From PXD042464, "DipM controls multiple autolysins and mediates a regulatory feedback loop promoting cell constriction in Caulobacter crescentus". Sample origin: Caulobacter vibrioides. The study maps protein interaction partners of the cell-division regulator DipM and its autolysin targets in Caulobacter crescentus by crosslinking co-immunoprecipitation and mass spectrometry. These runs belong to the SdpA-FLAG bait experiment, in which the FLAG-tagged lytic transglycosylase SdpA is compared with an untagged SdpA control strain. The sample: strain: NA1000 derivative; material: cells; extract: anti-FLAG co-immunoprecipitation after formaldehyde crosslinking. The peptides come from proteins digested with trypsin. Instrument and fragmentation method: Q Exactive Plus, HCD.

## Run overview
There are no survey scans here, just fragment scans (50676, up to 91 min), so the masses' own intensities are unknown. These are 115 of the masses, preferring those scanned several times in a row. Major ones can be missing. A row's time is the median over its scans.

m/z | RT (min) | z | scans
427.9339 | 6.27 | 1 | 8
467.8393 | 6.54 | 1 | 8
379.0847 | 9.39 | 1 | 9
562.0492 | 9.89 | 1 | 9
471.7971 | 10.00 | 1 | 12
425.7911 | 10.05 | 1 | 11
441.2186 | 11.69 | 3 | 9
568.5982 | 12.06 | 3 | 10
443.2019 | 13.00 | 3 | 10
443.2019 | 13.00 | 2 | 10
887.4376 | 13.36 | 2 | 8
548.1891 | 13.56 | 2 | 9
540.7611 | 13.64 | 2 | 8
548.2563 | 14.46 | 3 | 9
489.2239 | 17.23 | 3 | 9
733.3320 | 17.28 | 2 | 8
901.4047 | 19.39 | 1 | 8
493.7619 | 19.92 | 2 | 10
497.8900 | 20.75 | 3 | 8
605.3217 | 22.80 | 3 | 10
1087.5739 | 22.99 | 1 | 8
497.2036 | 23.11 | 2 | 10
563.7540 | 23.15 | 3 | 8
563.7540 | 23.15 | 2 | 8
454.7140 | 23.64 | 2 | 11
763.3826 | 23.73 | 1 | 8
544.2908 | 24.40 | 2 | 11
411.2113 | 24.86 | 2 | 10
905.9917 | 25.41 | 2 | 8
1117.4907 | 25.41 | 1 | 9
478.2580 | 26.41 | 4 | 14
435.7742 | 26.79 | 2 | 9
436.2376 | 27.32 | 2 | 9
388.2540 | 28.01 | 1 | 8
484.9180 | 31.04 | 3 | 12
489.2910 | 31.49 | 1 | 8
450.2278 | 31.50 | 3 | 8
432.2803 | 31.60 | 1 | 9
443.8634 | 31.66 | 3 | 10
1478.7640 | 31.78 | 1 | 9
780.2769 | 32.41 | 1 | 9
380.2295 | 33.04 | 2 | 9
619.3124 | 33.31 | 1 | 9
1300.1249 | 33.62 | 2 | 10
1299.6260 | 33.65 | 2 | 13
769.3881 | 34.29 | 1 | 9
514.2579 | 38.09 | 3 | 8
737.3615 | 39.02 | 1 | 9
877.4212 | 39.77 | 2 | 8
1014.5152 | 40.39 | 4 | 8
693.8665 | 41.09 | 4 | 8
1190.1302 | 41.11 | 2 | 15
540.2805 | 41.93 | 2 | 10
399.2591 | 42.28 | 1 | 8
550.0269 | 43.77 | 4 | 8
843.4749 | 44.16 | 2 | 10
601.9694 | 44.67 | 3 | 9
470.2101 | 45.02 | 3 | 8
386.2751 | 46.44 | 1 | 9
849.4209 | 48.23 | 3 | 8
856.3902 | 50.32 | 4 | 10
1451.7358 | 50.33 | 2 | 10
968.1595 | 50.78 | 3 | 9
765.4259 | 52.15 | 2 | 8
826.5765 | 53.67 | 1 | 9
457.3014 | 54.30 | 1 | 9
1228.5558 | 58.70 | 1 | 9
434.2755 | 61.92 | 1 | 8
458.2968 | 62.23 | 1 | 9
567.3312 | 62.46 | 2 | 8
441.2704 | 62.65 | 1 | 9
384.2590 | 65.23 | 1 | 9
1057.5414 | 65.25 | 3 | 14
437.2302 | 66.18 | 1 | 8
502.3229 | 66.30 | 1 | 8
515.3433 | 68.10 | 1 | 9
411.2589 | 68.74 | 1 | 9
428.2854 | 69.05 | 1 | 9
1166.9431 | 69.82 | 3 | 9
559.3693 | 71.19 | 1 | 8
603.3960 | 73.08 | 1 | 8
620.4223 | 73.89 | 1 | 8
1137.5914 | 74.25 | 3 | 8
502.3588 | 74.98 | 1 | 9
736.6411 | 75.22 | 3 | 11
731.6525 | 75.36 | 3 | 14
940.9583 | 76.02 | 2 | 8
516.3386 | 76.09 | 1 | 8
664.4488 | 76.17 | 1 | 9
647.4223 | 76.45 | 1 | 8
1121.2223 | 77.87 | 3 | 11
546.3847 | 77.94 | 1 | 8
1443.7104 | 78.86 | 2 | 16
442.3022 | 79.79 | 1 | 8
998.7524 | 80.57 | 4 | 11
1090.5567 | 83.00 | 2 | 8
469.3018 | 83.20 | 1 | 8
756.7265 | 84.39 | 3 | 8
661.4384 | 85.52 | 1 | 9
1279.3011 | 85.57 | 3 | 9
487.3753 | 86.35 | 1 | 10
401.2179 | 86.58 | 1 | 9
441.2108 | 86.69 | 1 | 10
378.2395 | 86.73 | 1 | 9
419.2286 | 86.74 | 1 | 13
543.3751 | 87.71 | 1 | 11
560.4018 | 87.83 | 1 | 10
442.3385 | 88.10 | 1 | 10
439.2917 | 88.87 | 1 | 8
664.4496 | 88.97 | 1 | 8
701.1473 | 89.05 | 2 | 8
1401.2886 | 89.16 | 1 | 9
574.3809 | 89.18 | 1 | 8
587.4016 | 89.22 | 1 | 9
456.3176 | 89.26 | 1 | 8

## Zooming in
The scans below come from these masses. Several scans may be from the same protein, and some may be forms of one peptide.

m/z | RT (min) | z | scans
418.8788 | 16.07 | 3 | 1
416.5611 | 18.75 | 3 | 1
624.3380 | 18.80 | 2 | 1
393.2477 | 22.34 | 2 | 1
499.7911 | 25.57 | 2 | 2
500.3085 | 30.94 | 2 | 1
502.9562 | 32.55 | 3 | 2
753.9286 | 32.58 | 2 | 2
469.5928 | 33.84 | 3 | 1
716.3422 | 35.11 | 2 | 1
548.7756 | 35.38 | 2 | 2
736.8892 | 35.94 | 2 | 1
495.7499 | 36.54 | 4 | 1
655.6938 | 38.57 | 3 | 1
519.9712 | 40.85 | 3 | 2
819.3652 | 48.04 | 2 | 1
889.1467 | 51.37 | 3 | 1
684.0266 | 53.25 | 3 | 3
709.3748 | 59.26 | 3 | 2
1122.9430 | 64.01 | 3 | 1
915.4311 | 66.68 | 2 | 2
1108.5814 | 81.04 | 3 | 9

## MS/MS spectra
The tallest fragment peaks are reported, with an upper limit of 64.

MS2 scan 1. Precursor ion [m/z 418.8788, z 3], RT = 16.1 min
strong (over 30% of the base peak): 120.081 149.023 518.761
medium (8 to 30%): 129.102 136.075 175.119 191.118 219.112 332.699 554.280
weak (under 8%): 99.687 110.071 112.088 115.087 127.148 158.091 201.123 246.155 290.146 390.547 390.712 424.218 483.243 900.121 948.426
Peptide call: FAAGEDRVYAR
Conf.: high, 99%
Source protein: Tat pathway signal sequence domain protein (CCNA_03909, A0A0H3ID02)
Fragment annotation: imm. R-NH3 = 112.088, imm. F = 120.081, imm. Y = 136.075, y1-NH3 = 158.091, y1 = 175.119, a2 = 191.118, b2 = 219.112, y2 = 246.155, b3 = 290.146, y5²⁺ = 332.699, y8²⁺ = 483.243, y9²⁺ = 518.761, y10²⁺ = 554.280

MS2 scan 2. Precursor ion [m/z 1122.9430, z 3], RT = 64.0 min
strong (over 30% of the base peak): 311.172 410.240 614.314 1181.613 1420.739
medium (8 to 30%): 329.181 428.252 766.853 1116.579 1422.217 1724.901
Peptide call: NITVVPEIETPGHALAPIVAYPQLGTAPPDASK
Conf.: low, 60%
Source protein: beta-N-acetylhexosaminidase (CCNA_00456, A0A0H3C3S4), if the peptide is right
Fragment annotation: b3-H2O = 311.172, b3 = 329.181, b4-H2O = 410.240, b4 = 428.252, y6 = 614.314, y12 = 1181.613, y28²⁺ = 1420.739, y17 = 1724.901

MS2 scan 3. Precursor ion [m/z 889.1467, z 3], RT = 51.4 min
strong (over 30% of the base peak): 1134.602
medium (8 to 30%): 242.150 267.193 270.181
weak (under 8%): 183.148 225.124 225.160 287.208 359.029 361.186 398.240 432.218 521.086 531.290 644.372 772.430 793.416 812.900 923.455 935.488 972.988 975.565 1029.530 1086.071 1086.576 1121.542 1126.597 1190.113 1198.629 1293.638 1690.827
Peptide call: GVLQPILVRPSPDTAGEYQIVAGER
Conf.: high, 99%
Source protein: Chromosome-partitioning protein ParB (parB, B8GW30)
Fragment annotation: int. LQ = 242.150, b3 = 270.181, y3 = 361.186, b4 = 398.240, y4 = 432.218, y5 = 531.290, y6 = 644.372, y7 = 772.430, y17²⁺ = 923.455, y8 = 935.488, y18²⁺ = 972.988, y19²⁺ = 1029.530, y20²⁺ = 1086.071, y20²⁺+i = 1086.576, y10 = 1121.542, y21²⁺ = 1134.602, y22-NH3²⁺ = 1190.113, y22²⁺ = 1198.629, y12 = 1293.638

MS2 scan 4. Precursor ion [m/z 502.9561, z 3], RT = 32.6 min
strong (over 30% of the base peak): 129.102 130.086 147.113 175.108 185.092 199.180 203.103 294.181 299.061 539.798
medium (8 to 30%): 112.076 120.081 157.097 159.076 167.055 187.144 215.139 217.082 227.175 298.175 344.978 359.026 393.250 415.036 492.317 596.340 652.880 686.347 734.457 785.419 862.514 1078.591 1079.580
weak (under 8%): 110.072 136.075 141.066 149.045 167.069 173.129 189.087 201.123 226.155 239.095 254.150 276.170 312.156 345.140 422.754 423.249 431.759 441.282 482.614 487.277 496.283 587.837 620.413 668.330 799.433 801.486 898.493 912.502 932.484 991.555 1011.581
Peptide call: TTLLSEQNKVVFK
Conf.: high, 99%
Source protein: Large ribosomal subunit protein uL23 (rplW, B8H4D6)
Fragment annotation: imm. F = 120.081, y1-H2O = 129.102, y1-NH3 = 130.086, y1 = 147.113, int. LS-CO = 173.129, a2 = 175.108, b2-H2O = 185.092, int. TL-CO = 187.144, int. SE-CO = 189.087, int. LL-CO = 199.180, int. LS = 201.123, b2 = 203.103, int. TL = 215.139, int. SE = 217.082, int. LL = 227.175, y2-H2O = 276.170, y2 = 294.181, b3-H2O = 298.175, int. SEQ = 345.140, y3 = 393.250, y7-NH3²⁺ = 423.249, y7²⁺ = 431.759, int. NKVV = 441.282, y8-H2O²⁺ = 487.277, y4 = 492.317, y8²⁺ = 496.283, y9²⁺ = 539.798, y10²⁺ = 596.340, y5 = 620.413, y11²⁺ = 652.880, y6 = 734.457, y7 = 862.514, y8 = 991.555, y9 = 1078.591

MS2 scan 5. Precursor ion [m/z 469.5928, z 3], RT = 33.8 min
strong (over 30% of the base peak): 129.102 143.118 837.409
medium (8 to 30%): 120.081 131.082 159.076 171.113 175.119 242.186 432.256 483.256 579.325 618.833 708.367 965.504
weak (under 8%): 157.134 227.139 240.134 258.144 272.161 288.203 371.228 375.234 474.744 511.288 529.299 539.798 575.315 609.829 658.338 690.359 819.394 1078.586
Peptide call: AVSALKEEFGSLR
Conf.: high, 99%
Source protein: Ribosome-recycling factor (frr, B8GWS0)
Fragment annotation: imm. F = 120.081, int. SA-CO = 131.082, a2 = 143.118, int. SA = 159.076, b2 = 171.113, y1 = 175.119, b3-H2O = 240.134, int. LK = 242.186, b3 = 258.144, int. SAL = 272.161, y2 = 288.203, int. LKE = 371.228, y3 = 375.234, y4 = 432.256, y8-NH3²⁺ = 474.744, y8²⁺ = 483.256, y9²⁺ = 539.798, y10²⁺ = 575.315, y5 = 579.325, y11-H2O²⁺ = 609.829, y11²⁺ = 618.833, y6-H2O = 690.359, y6 = 708.367, y7-H2O = 819.394, y7 = 837.409, y8 = 965.504, y9 = 1078.586

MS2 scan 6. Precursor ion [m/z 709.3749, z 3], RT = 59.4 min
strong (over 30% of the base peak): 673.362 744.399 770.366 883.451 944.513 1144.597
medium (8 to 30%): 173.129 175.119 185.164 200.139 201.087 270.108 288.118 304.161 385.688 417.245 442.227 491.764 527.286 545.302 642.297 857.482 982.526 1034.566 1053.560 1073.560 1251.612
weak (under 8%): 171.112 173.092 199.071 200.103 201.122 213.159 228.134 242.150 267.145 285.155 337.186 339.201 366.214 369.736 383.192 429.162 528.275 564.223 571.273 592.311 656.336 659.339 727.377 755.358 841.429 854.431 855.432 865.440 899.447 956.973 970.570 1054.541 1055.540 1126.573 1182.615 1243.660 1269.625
Peptide call: KPETDAQLVAESIAQQLER
Conf.: high, 99%
Source protein: Small ribosomal subunit protein uS3 (rpsC, B8H4E0)
Fragment annotation: int. VA = 171.112, int. AE-CO = 173.092, int. SI-CO = 173.129, y1 = 175.119, int. LV-CO = 185.164, int. AQ = 200.103, int. AE = 201.087, int. SI = 201.122, int. LV = 213.159, int. QL = 242.150, int. TDA-H2O = 270.108, int. TDA = 288.118, y2 = 304.161, y5²⁺ = 337.186, b7²⁺ = 385.688, y3 = 417.245, b8²⁺ = 442.227, b9²⁺ = 491.764, b10²⁺ = 527.286, y4-NH3 = 528.275, y4 = 545.302, b5 = 571.273, y5-NH3 = 656.336, y5 = 673.362, b14²⁺ = 727.377, y6 = 744.399, b7 = 770.366, b16²⁺ = 855.432, y7 = 857.482, b8-H2O = 865.440, b8 = 883.451, y8 = 944.513, b9 = 982.526, b10 = 1053.560, y9-H2O = 1055.540, y9 = 1073.560, y10-H2O = 1126.573, y10 = 1144.597, b11 = 1182.615, y11 = 1243.660, b12-H2O = 1251.612, b12 = 1269.625

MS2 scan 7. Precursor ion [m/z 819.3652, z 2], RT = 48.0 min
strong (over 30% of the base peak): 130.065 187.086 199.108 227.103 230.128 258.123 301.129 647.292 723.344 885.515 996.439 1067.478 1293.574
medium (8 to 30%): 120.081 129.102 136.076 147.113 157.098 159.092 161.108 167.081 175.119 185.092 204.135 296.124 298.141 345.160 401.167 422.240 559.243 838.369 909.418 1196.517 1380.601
Peptide call: AWSPEASADWDGFAK
Conf.: high, 99%
Source protein: beta-N-acetylhexosaminidase (CCNA_00456, A0A0H3C3S4)
Fragment annotation: imm. F = 120.081, y1-H2O = 129.102, y1 = 147.113, int. SP-CO = 157.098, imm. W = 159.092, int. SP-H2O = 167.081, int. SP = 185.092, int. PE-CO = 199.108, int. PE = 227.103, a2 = 230.128, b2 = 258.123, int. PEA = 298.141, b3 = 345.160, y4 = 422.240, y12²⁺ = 647.292, y6 = 723.344, y7 = 838.369, y8 = 909.418, y9 = 996.439, y10 = 1067.478, y11 = 1196.517, y12 = 1293.574, y13 = 1380.601

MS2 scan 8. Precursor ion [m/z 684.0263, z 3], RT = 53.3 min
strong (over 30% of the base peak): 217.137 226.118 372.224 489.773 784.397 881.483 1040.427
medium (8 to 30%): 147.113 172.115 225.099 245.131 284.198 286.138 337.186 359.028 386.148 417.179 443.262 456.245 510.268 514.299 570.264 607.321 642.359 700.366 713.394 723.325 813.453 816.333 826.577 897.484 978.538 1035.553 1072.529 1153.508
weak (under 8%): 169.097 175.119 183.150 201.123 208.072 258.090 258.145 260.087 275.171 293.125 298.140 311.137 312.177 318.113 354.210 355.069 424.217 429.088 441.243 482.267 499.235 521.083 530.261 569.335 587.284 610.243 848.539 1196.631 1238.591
Peptide call: MIGDLGLLSDGPPAAQAAPQK
Conf.: high, 99%
Source protein: Curli production assembly/transport component csgg (CCNA_02207, A0A0H3CBG3)
Fragment annotation: y1 = 147.113, int. PA = 169.097, int. LS = 201.123, a2 = 217.137, int. PQ = 226.118, b2 = 245.131, y2-NH3 = 258.145, int. SDG = 260.087, y2 = 275.171, int. LGL = 284.198, int. IGD = 286.138, int. PPAA = 337.186, y3 = 372.224, b4 = 417.179, y9²⁺ = 441.243, y4 = 443.262, y10²⁺ = 489.773, int. PAAQAA = 510.268, y5 = 514.299, b5 = 530.261, b6 = 587.284, y6 = 642.359, b7 = 700.366, y7 = 713.394, b8 = 813.453, y9 = 881.483, y10 = 978.538, y11 = 1035.553, b11 = 1072.529

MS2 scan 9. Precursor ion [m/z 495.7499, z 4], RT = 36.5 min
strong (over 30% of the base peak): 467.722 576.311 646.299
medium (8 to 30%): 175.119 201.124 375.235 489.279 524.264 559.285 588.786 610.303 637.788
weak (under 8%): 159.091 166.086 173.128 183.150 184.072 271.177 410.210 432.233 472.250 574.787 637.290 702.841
Peptide call: RTFREEDLEDLSNSIR
Conf.: high, 99%
Source protein: Chromosome-partitioning protein ParB (parB, B8GW30)
Fragment annotation: int. LS-CO = 173.128, y1 = 175.119, int. LS = 201.124, y2-NH3 = 271.177, y3 = 375.235, b6²⁺ = 410.210, b7²⁺ = 467.722, y4-NH3 = 472.250, y4 = 489.279, b8²⁺ = 524.264, y5-NH3 = 559.285, y5 = 576.311, b9²⁺ = 588.786, b10-H2O²⁺ = 637.290, b10-NH3²⁺ = 637.788, b10²⁺ = 646.299, b11²⁺ = 702.841

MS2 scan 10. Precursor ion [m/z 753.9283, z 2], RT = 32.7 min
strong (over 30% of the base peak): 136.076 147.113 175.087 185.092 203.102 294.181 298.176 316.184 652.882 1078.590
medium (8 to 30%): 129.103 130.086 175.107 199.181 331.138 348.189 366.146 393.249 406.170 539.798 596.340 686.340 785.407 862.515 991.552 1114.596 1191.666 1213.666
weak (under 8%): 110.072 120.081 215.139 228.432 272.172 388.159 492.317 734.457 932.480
Same neutral mass as scan 4, in a different charge state and at about the same time. Shared peaks include scan 4's y4, y6, y7, y8, y9, y9²⁺, y10²⁺ and y11²⁺.
Peptide call: TTLLSEQNKVVFK
Conf.: high, 99%
Source protein: Large ribosomal subunit protein uL23 (rplW, B8H4D6)
Fragment annotation: imm. F = 120.081, y1-H2O = 129.103, y1-NH3 = 130.086, y1 = 147.113, a2 = 175.107, b2-H2O = 185.092, b2 = 203.102, int. TL = 215.139, y2 = 294.181, b3-H2O = 298.176, b3 = 316.184, y3 = 393.249, y4 = 492.317, y9²⁺ = 539.798, y10²⁺ = 596.340, y11²⁺ = 652.882, y6 = 734.457, y7 = 862.515, y8 = 991.552, y9 = 1078.590, b10 = 1114.596, y10 = 1191.666, b11 = 1213.666

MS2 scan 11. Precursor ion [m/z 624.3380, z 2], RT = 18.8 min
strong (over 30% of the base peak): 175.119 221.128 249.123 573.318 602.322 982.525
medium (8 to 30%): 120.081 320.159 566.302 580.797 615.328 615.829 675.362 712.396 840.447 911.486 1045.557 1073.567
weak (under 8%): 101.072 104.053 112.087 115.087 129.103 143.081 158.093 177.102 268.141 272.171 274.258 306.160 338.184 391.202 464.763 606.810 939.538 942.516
Peptide call: TFAAQRPVAMR
Conf.: high, 99%
Source protein: Curli production assembly/transport component csgg (CCNA_02207, A0A0H3CBG3)
Fragment annotation: imm. Q = 101.072, imm. M = 104.053, imm. R-NH3 = 112.087, int. AA-CO = 115.087, imm. F = 120.081, int. AA = 143.081, y1-NH3 = 158.093, y1 = 175.119, a2 = 221.128, b2 = 249.123, y2 = 306.160, b3 = 320.159, b6²⁺ = 338.184, b4 = 391.202, y8²⁺ = 464.763, y5 = 573.318, prec-H2O²⁺ = 615.328, prec-NH3²⁺ = 615.829, b6 = 675.362, y6-NH3 = 712.396, y7-NH3 = 840.447, y8-NH3 = 911.486, b9 = 942.516, y9-NH3 = 982.525, b10 = 1073.567

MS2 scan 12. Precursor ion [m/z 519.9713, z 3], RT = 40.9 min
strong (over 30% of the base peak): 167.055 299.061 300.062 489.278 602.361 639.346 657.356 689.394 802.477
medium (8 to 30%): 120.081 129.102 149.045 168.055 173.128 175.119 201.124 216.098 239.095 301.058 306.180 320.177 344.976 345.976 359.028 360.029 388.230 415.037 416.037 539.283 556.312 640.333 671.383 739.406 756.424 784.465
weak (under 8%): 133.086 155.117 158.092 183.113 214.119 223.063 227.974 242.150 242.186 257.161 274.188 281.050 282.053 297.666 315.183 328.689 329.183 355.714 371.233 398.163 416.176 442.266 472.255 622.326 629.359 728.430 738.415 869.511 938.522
Peptide call: KLEANTVLSLTNVR
Conf.: high, 99%
Source protein: Curli production assembly/transport component csgg (CCNA_02207, A0A0H3CBG3)
Fragment annotation: y1-NH3 = 158.092, int. TV-CO = 173.128, y1 = 175.119, int. TV-H2O = 183.113, int. TV = 201.124, int. NV = 214.119, int. NT = 216.098, b2 = 242.186, y2-NH3 = 257.161, y2 = 274.188, b6-H2O²⁺ = 320.177, b6²⁺ = 329.183, y3 = 388.230, int. EANT = 416.176, b4 = 442.266, y4-NH3 = 472.255, y4 = 489.278, b5-NH3 = 539.283, b5 = 556.312, y5 = 602.361, a6 = 629.359, b6-H2O = 639.346, b6-NH3 = 640.333, b6 = 657.356, y6-H2O = 671.383, y6 = 689.394, a7 = 728.430, b7-H2O = 738.415, b7 = 756.424, y7-H2O = 784.465, y7 = 802.477, b8 = 869.511, b9-H2O = 938.522

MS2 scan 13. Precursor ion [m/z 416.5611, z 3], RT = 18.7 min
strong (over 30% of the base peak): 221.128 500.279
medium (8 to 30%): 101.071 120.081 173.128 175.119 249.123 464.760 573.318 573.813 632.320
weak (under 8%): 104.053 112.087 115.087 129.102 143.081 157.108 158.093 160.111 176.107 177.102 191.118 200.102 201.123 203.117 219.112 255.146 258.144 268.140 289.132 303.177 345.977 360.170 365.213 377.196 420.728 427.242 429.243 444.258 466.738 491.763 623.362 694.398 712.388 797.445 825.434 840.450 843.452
The same neutral mass as scan 11, at another charge and at about the same time. Shared peaks include scan 11's b2, y1, y5 and y8²⁺.
Peptide call: TFAAQRPVAMR
Conf.: high, 99%
Source protein: Curli production assembly/transport component csgg (CCNA_02207, A0A0H3CBG3)
Fragment annotation: imm. Q = 101.071, imm. M = 104.053, imm. R-NH3 = 112.087, int. AA-CO = 115.087, imm. F = 120.081, int. AA = 143.081, y1-H2O = 157.108, y1-NH3 = 158.093, y1 = 175.119, int. FA-CO = 191.118, int. AQ = 200.102, int. FA = 219.112, a2 = 221.128, b2 = 249.123, y2-NH3 = 289.132, y3-NH3 = 360.170, y6²⁺ = 365.213, y3 = 377.196, y7-NH3²⁺ = 420.728, int. AAQR = 427.242, y7²⁺ = 429.243, y8²⁺ = 464.760, y9-NH3²⁺ = 491.763, y9²⁺ = 500.279, y5 = 573.318, y10²⁺ = 573.813, y6-NH3 = 712.388, y7-NH3 = 840.450

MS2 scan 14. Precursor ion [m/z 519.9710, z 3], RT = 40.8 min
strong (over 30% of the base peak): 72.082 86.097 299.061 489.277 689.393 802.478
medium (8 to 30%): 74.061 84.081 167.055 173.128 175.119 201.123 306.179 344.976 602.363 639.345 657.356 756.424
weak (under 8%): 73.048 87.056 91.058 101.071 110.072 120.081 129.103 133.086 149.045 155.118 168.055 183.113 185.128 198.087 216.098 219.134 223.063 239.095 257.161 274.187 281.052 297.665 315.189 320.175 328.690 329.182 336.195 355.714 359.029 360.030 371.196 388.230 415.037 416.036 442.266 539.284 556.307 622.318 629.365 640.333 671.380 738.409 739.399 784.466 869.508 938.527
Same precursor as scan 12 and at about the same time. Shared peaks include that scan's b8, y1, y2, y3, y4, y5, y6 and y7.
Peptide call: KLEANTVLSLTNVR
Conf.: high, 99%
Source protein: Curli production assembly/transport component csgg (CCNA_02207, A0A0H3CBG3)
Fragment annotation: imm. V = 72.082, imm. T = 74.061, imm. K-NH3 = 84.081, imm. L/I = 86.097, imm. N = 87.056, int. TV-CO = 173.128, y1 = 175.119, int. TV-H2O = 183.113, int. NT-H2O = 198.087, int. TV = 201.123, int. NT = 216.098, y2-NH3 = 257.161, y2 = 274.187, b6-H2O²⁺ = 320.175, b6²⁺ = 329.182, y6-H2O²⁺ = 336.195, y3 = 388.230, b4 = 442.266, y4 = 489.277, b5-NH3 = 539.284, b5 = 556.307, y5 = 602.363, a6 = 629.365, b6-H2O = 639.345, b6-NH3 = 640.333, b6 = 657.356, y6-H2O = 671.380, y6 = 689.393, b7-H2O = 738.409, b7-NH3 = 739.399, b7 = 756.424, y7-H2O = 784.466, y7 = 802.478, b8 = 869.508, b9-H2O = 938.527

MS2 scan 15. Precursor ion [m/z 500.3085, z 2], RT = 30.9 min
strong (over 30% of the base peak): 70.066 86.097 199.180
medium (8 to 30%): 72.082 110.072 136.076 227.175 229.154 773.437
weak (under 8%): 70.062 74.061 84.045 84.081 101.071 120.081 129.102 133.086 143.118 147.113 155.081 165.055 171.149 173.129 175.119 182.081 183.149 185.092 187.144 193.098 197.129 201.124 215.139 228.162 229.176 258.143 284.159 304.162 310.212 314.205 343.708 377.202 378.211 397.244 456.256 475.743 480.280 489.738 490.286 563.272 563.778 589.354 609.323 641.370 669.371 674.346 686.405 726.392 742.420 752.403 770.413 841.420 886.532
Peptide call: ILSPVITEK
Conf.: high, 99%
Source protein: Large ribosomal subunit protein uL23 (rplW, B8H4D6)
Fragment annotation: imm. P = 70.066, imm. V = 72.082, imm. T = 74.061, imm. E-H2O = 84.045, imm. K-NH3 = 84.081, imm. L/I = 86.097, y1-H2O = 129.102, y1 = 147.113, int. LS-CO = 173.129, int. SP = 185.092, int. IT-CO = 187.144, int. PV = 197.129, a2 = 199.180, int. LS = 201.124, int. IT = 215.139, b2 = 227.175, y2-H2O = 258.143, int. SPV = 284.159, int. PVI = 310.212, b3 = 314.205, y6²⁺ = 343.708, y3 = 377.202, int. LSPV = 397.244, y4 = 490.286, y5 = 589.354, y6 = 686.405, y7 = 773.437

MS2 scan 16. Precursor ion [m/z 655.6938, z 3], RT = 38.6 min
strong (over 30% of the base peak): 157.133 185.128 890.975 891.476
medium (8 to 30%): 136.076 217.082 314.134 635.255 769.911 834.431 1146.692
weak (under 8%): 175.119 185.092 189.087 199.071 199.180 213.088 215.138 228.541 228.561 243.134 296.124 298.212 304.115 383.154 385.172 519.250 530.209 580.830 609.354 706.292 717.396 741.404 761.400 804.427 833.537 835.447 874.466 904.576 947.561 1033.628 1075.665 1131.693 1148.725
Peptide call: ALLEGPRPIALKAPSESES
Conf.: fairly high, 90%
Source protein: Ribonuclease BN (CCNA_01916, A0A0H3CAM7)
Fragment annotation: a2 = 157.133, int. PS = 185.092, b2 = 185.128, int. LE-CO = 215.138, y2-H2O = 217.082, int. LE = 243.134, int. PSE-H2O = 296.124, b3 = 298.212, y3-H2O = 304.115, int. PSE = 314.134, int. APSE = 385.172, int. PSESE = 530.209, y6 = 635.255, y7 = 706.292, y14²⁺ = 741.404, y15-NH3²⁺ = 761.400, y15²⁺ = 769.911, y16²⁺ = 834.431, y17²⁺ = 890.975, y17²⁺+i = 891.476, b9 = 947.561, b11 = 1131.693

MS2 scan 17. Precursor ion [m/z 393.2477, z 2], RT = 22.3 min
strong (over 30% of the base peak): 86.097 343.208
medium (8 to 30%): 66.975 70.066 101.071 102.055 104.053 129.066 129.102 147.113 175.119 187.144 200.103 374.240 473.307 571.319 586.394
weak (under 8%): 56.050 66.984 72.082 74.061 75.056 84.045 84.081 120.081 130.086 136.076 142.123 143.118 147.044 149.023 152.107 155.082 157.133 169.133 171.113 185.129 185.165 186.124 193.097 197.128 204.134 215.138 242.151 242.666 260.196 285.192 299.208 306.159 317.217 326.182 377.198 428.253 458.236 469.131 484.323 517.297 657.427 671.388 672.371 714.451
Peptide call: AGALVGGIK
Conf.: high, 99%
Source protein: Curli production assembly/transport component csgg (CCNA_02207, A0A0H3CBG3)
Fragment annotation: imm. V = 72.082, imm. K-NH3 = 84.081, imm. L/I = 86.097, a2 = 101.071, b2 = 129.066, y1-H2O = 129.102, y1-NH3 = 130.086, int. GI-CO = 143.118, y1 = 147.113, int. AL-CO = 157.133, int. GI = 171.113, int. AL = 185.129, b3 = 200.103, int. GAL = 242.151, y2 = 260.196, y3-H2O = 299.208, y3 = 317.217, y4 = 374.240, y5 = 473.307, y6 = 586.394, y7 = 657.427, y8 = 714.451

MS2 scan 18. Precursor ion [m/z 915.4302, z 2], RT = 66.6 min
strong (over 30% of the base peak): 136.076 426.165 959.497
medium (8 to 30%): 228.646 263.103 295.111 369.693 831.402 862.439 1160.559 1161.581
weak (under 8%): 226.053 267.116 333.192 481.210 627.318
Peptide call: FDYMLSNPPFGVEWK
Conf.: fairly high, 90%
Source protein: site-specific DNA-methyltransferase (adenine-specific) (CCNA_00656, A0A0H3C6A9)
Fragment annotation: imm. Y = 136.076, b2 = 263.103, int. YM-CO = 267.116, int. YM = 295.111, y2 = 333.192, b3 = 426.165, y7 = 862.439, y8 = 959.497

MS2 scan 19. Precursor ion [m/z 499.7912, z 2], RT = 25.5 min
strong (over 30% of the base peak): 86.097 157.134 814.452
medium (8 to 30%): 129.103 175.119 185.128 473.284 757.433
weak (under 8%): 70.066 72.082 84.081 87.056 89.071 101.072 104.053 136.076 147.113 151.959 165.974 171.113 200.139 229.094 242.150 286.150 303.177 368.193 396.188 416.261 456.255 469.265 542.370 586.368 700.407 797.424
Peptide call: AIGGNLGLQR
Conf.: high, 99%
Source protein: Curli production assembly/transport component csgg (CCNA_02207, A0A0H3CBG3)
Fragment annotation: imm. L/I = 86.097, imm. N = 87.056, imm. Q = 101.072, a2 = 157.134, int. IG = 171.113, y1 = 175.119, b2 = 185.128, int. GGN = 229.094, b3 = 242.150, y2-NH3 = 286.150, y2 = 303.177, b5-NH3 = 396.188, y3 = 416.261, y4-NH3 = 456.255, y4 = 473.284, y5 = 586.368, y6 = 700.407, y7 = 757.433, y8-NH3 = 797.424, y8 = 814.452

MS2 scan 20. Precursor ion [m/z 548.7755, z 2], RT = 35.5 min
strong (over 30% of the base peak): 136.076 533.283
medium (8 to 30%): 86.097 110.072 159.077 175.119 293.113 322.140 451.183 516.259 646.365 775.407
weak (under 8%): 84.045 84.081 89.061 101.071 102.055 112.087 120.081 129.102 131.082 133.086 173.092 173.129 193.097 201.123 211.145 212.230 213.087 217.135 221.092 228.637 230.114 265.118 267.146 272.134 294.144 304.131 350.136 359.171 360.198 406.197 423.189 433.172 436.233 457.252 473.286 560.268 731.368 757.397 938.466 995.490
Peptide call: TGYEIPFNR
Conf.: high, 99%
Source protein: site-specific DNA-methyltransferase (adenine-specific) (CCNA_00656, A0A0H3C6A9)
Fragment annotation: imm. E-H2O = 84.045, imm. L/I = 86.097, imm. E = 102.055, imm. R-NH3 = 112.087, imm. F = 120.081, a2 = 131.082, imm. Y = 136.076, b2 = 159.077, y1 = 175.119, int. GY-CO = 193.097, int. IP = 211.145, int. GY = 221.092, int. YE-CO = 265.118, y4²⁺ = 267.146, y2-NH3 = 272.134, int. YE = 293.113, a3 = 294.144, b3-H2O = 304.131, b3 = 322.140, int. GYE = 350.136, int. PFN = 359.171, int. YEI = 406.197, a4 = 423.189, b4-H2O = 433.172, y3 = 436.233, b4 = 451.183, y4-NH3 = 516.259, y4 = 533.283, y5 = 646.365, y6-H2O = 757.397, y6 = 775.407, y7 = 938.466, y8 = 995.490

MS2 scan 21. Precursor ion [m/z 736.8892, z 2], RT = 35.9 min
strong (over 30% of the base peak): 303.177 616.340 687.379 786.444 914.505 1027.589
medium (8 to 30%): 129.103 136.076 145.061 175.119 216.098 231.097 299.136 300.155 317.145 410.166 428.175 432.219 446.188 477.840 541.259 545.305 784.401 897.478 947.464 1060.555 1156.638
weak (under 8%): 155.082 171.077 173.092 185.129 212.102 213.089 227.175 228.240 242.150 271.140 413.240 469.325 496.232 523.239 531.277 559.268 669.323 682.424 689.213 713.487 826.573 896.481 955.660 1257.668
Peptide call: SGATELQVAALEQR
Conf.: high, 99%
Source protein: Uncharacterized protein (CCNA_01117, A0A0H3C6I3)
Fragment annotation: b2 = 145.061, int. AT-H2O = 155.082, int. AT = 173.092, y1 = 175.119, int. AL = 185.129, int. TE-H2O = 213.089, b3 = 216.098, int. TE = 231.097, int. LQ = 242.150, b4-H2O = 299.136, y2 = 303.177, b4 = 317.145, b5-H2O = 428.175, y3 = 432.219, b5 = 446.188, a6 = 531.277, b6-H2O = 541.259, y4 = 545.305, b6 = 559.268, y5 = 616.340, b7-H2O = 669.323, y6 = 687.379, y7 = 786.444, y8-NH3 = 897.478, y8 = 914.505, y9 = 1027.589, y10 = 1156.638, y11 = 1257.668

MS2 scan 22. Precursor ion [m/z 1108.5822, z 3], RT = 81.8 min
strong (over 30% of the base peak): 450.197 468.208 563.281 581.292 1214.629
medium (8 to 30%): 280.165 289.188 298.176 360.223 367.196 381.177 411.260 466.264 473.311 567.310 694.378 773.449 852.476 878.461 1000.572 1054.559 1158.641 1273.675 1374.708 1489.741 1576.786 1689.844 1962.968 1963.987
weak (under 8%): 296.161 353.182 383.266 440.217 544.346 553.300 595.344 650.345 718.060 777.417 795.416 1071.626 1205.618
Peptide call: unassigned

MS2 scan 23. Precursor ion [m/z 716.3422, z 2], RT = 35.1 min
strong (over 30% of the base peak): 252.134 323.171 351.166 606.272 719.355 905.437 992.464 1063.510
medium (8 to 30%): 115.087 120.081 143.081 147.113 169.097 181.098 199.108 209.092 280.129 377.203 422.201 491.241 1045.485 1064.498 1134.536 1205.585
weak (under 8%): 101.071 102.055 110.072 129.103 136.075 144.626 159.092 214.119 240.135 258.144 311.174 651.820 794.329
Peptide call: EPAAASWLDNTEK
Conf.: high, 99%
Source protein: Uncharacterized protein (CCNA_03082, A0A0H3CDW3)
Fragment annotation: a1 = 102.055, int. AA-CO = 115.087, y1-H2O = 129.103, int. AA = 143.081, y1 = 147.113, imm. W = 159.092, int. PA = 169.097, a2 = 199.108, b2-H2O = 209.092, int. AAA = 214.119, int. PAA = 240.135, y2-H2O = 258.144, b3-H2O = 280.129, int. PAAA = 311.174, b4-H2O = 351.166, y3 = 377.203, b5-H2O = 422.201, y4 = 491.241, y5 = 606.272, y12²⁺ = 651.820, y6 = 719.355, y7 = 905.437, y8 = 992.464, y9-H2O = 1045.485, y9 = 1063.510, y10 = 1134.536, y11 = 1205.585

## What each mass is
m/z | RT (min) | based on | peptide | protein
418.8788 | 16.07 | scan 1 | FAAGEDRVYAR | Tat pathway signal sequence domain protein (A0A0H3ID02)
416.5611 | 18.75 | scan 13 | TFAAQRPVAMR | Curli production assembly/transport component csgg (A0A0H3CBG3)
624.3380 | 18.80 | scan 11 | TFAAQRPVAMR | Curli production assembly/transport component csgg (A0A0H3CBG3)
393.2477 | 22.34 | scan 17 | AGALVGGIK | Curli production assembly/transport component csgg (A0A0H3CBG3)
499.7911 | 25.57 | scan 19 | AIGGNLGLQR | Curli production assembly/transport component csgg (A0A0H3CBG3)
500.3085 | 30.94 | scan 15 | ILSPVITEK | rplW
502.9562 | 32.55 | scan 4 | TTLLSEQNKVVFK | rplW
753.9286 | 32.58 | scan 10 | TTLLSEQNKVVFK | rplW
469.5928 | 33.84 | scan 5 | AVSALKEEFGSLR | frr
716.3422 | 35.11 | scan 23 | EPAAASWLDNTEK | Uncharacterized protein (A0A0H3CDW3)
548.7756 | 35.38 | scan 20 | TGYEIPFNR | site-specific DNA-methyltransferase (adenine-specific) (A0A0H3C6A9)
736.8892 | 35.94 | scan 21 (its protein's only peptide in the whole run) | SGATELQVAALEQR | Uncharacterized protein (A0A0H3C6I3) (rests on one peptide)
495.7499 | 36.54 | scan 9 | RTFREEDLEDLSNSIR | parB
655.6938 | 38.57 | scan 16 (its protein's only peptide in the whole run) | ALLEGPRPIALKAPSESES | Ribonuclease BN (A0A0H3CAM7) (rests on one peptide)
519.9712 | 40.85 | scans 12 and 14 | KLEANTVLSLTNVR | Curli production assembly/transport component csgg (A0A0H3CBG3)
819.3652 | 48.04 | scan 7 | AWSPEASADWDGFAK | beta-N-acetylhexosaminidase (A0A0H3C3S4)
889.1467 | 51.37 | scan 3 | GVLQPILVRPSPDTAGEYQIVAGER | parB
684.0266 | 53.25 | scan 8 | MIGDLGLLSDGPPAAQAAPQK | Curli production assembly/transport component csgg (A0A0H3CBG3)
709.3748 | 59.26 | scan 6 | KPETDAQLVAESIAQQLER | rpsC
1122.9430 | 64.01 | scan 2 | NITVVPEIETPGHALAPIVAYPQLGTAPPDASK (uncertain) | beta-N-acetylhexosaminidase (A0A0H3C3S4), if the peptide is right
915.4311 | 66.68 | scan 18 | FDYMLSNPPFGVEWK | site-specific DNA-methyltransferase (adenine-specific) (A0A0H3C6A9)
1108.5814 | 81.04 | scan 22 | unknown | -

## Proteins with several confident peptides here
- Scans 3 and 9: 2 peptides of Chromosome-partitioning protein ParB (parB, B8GW30). These scans cover residues 61-76 and 79-103 of its 304 residues.
- Scans 4, 10 and 15: 2 peptides of Large ribosomal subunit protein uL23 (rplW, B8H4D6). These scans cover residues 11-32 of its 98 residues.
- Scans 8, 11, 12, 13, 14, 17 and 19: 5 peptides of Curli production assembly/transport component csgg (CCNA_02207, A0A0H3CBG3). These scans cover residues 102-111, 155-163, 166-179 and 234-265 of its 316 residues.
- Scans 18 and 20: 2 peptides of site-specific DNA-methyltransferase (adenine-specific) (CCNA_00656, A0A0H3C6A9). These scans cover residues 278-292 and 569-577 of its 611 residues.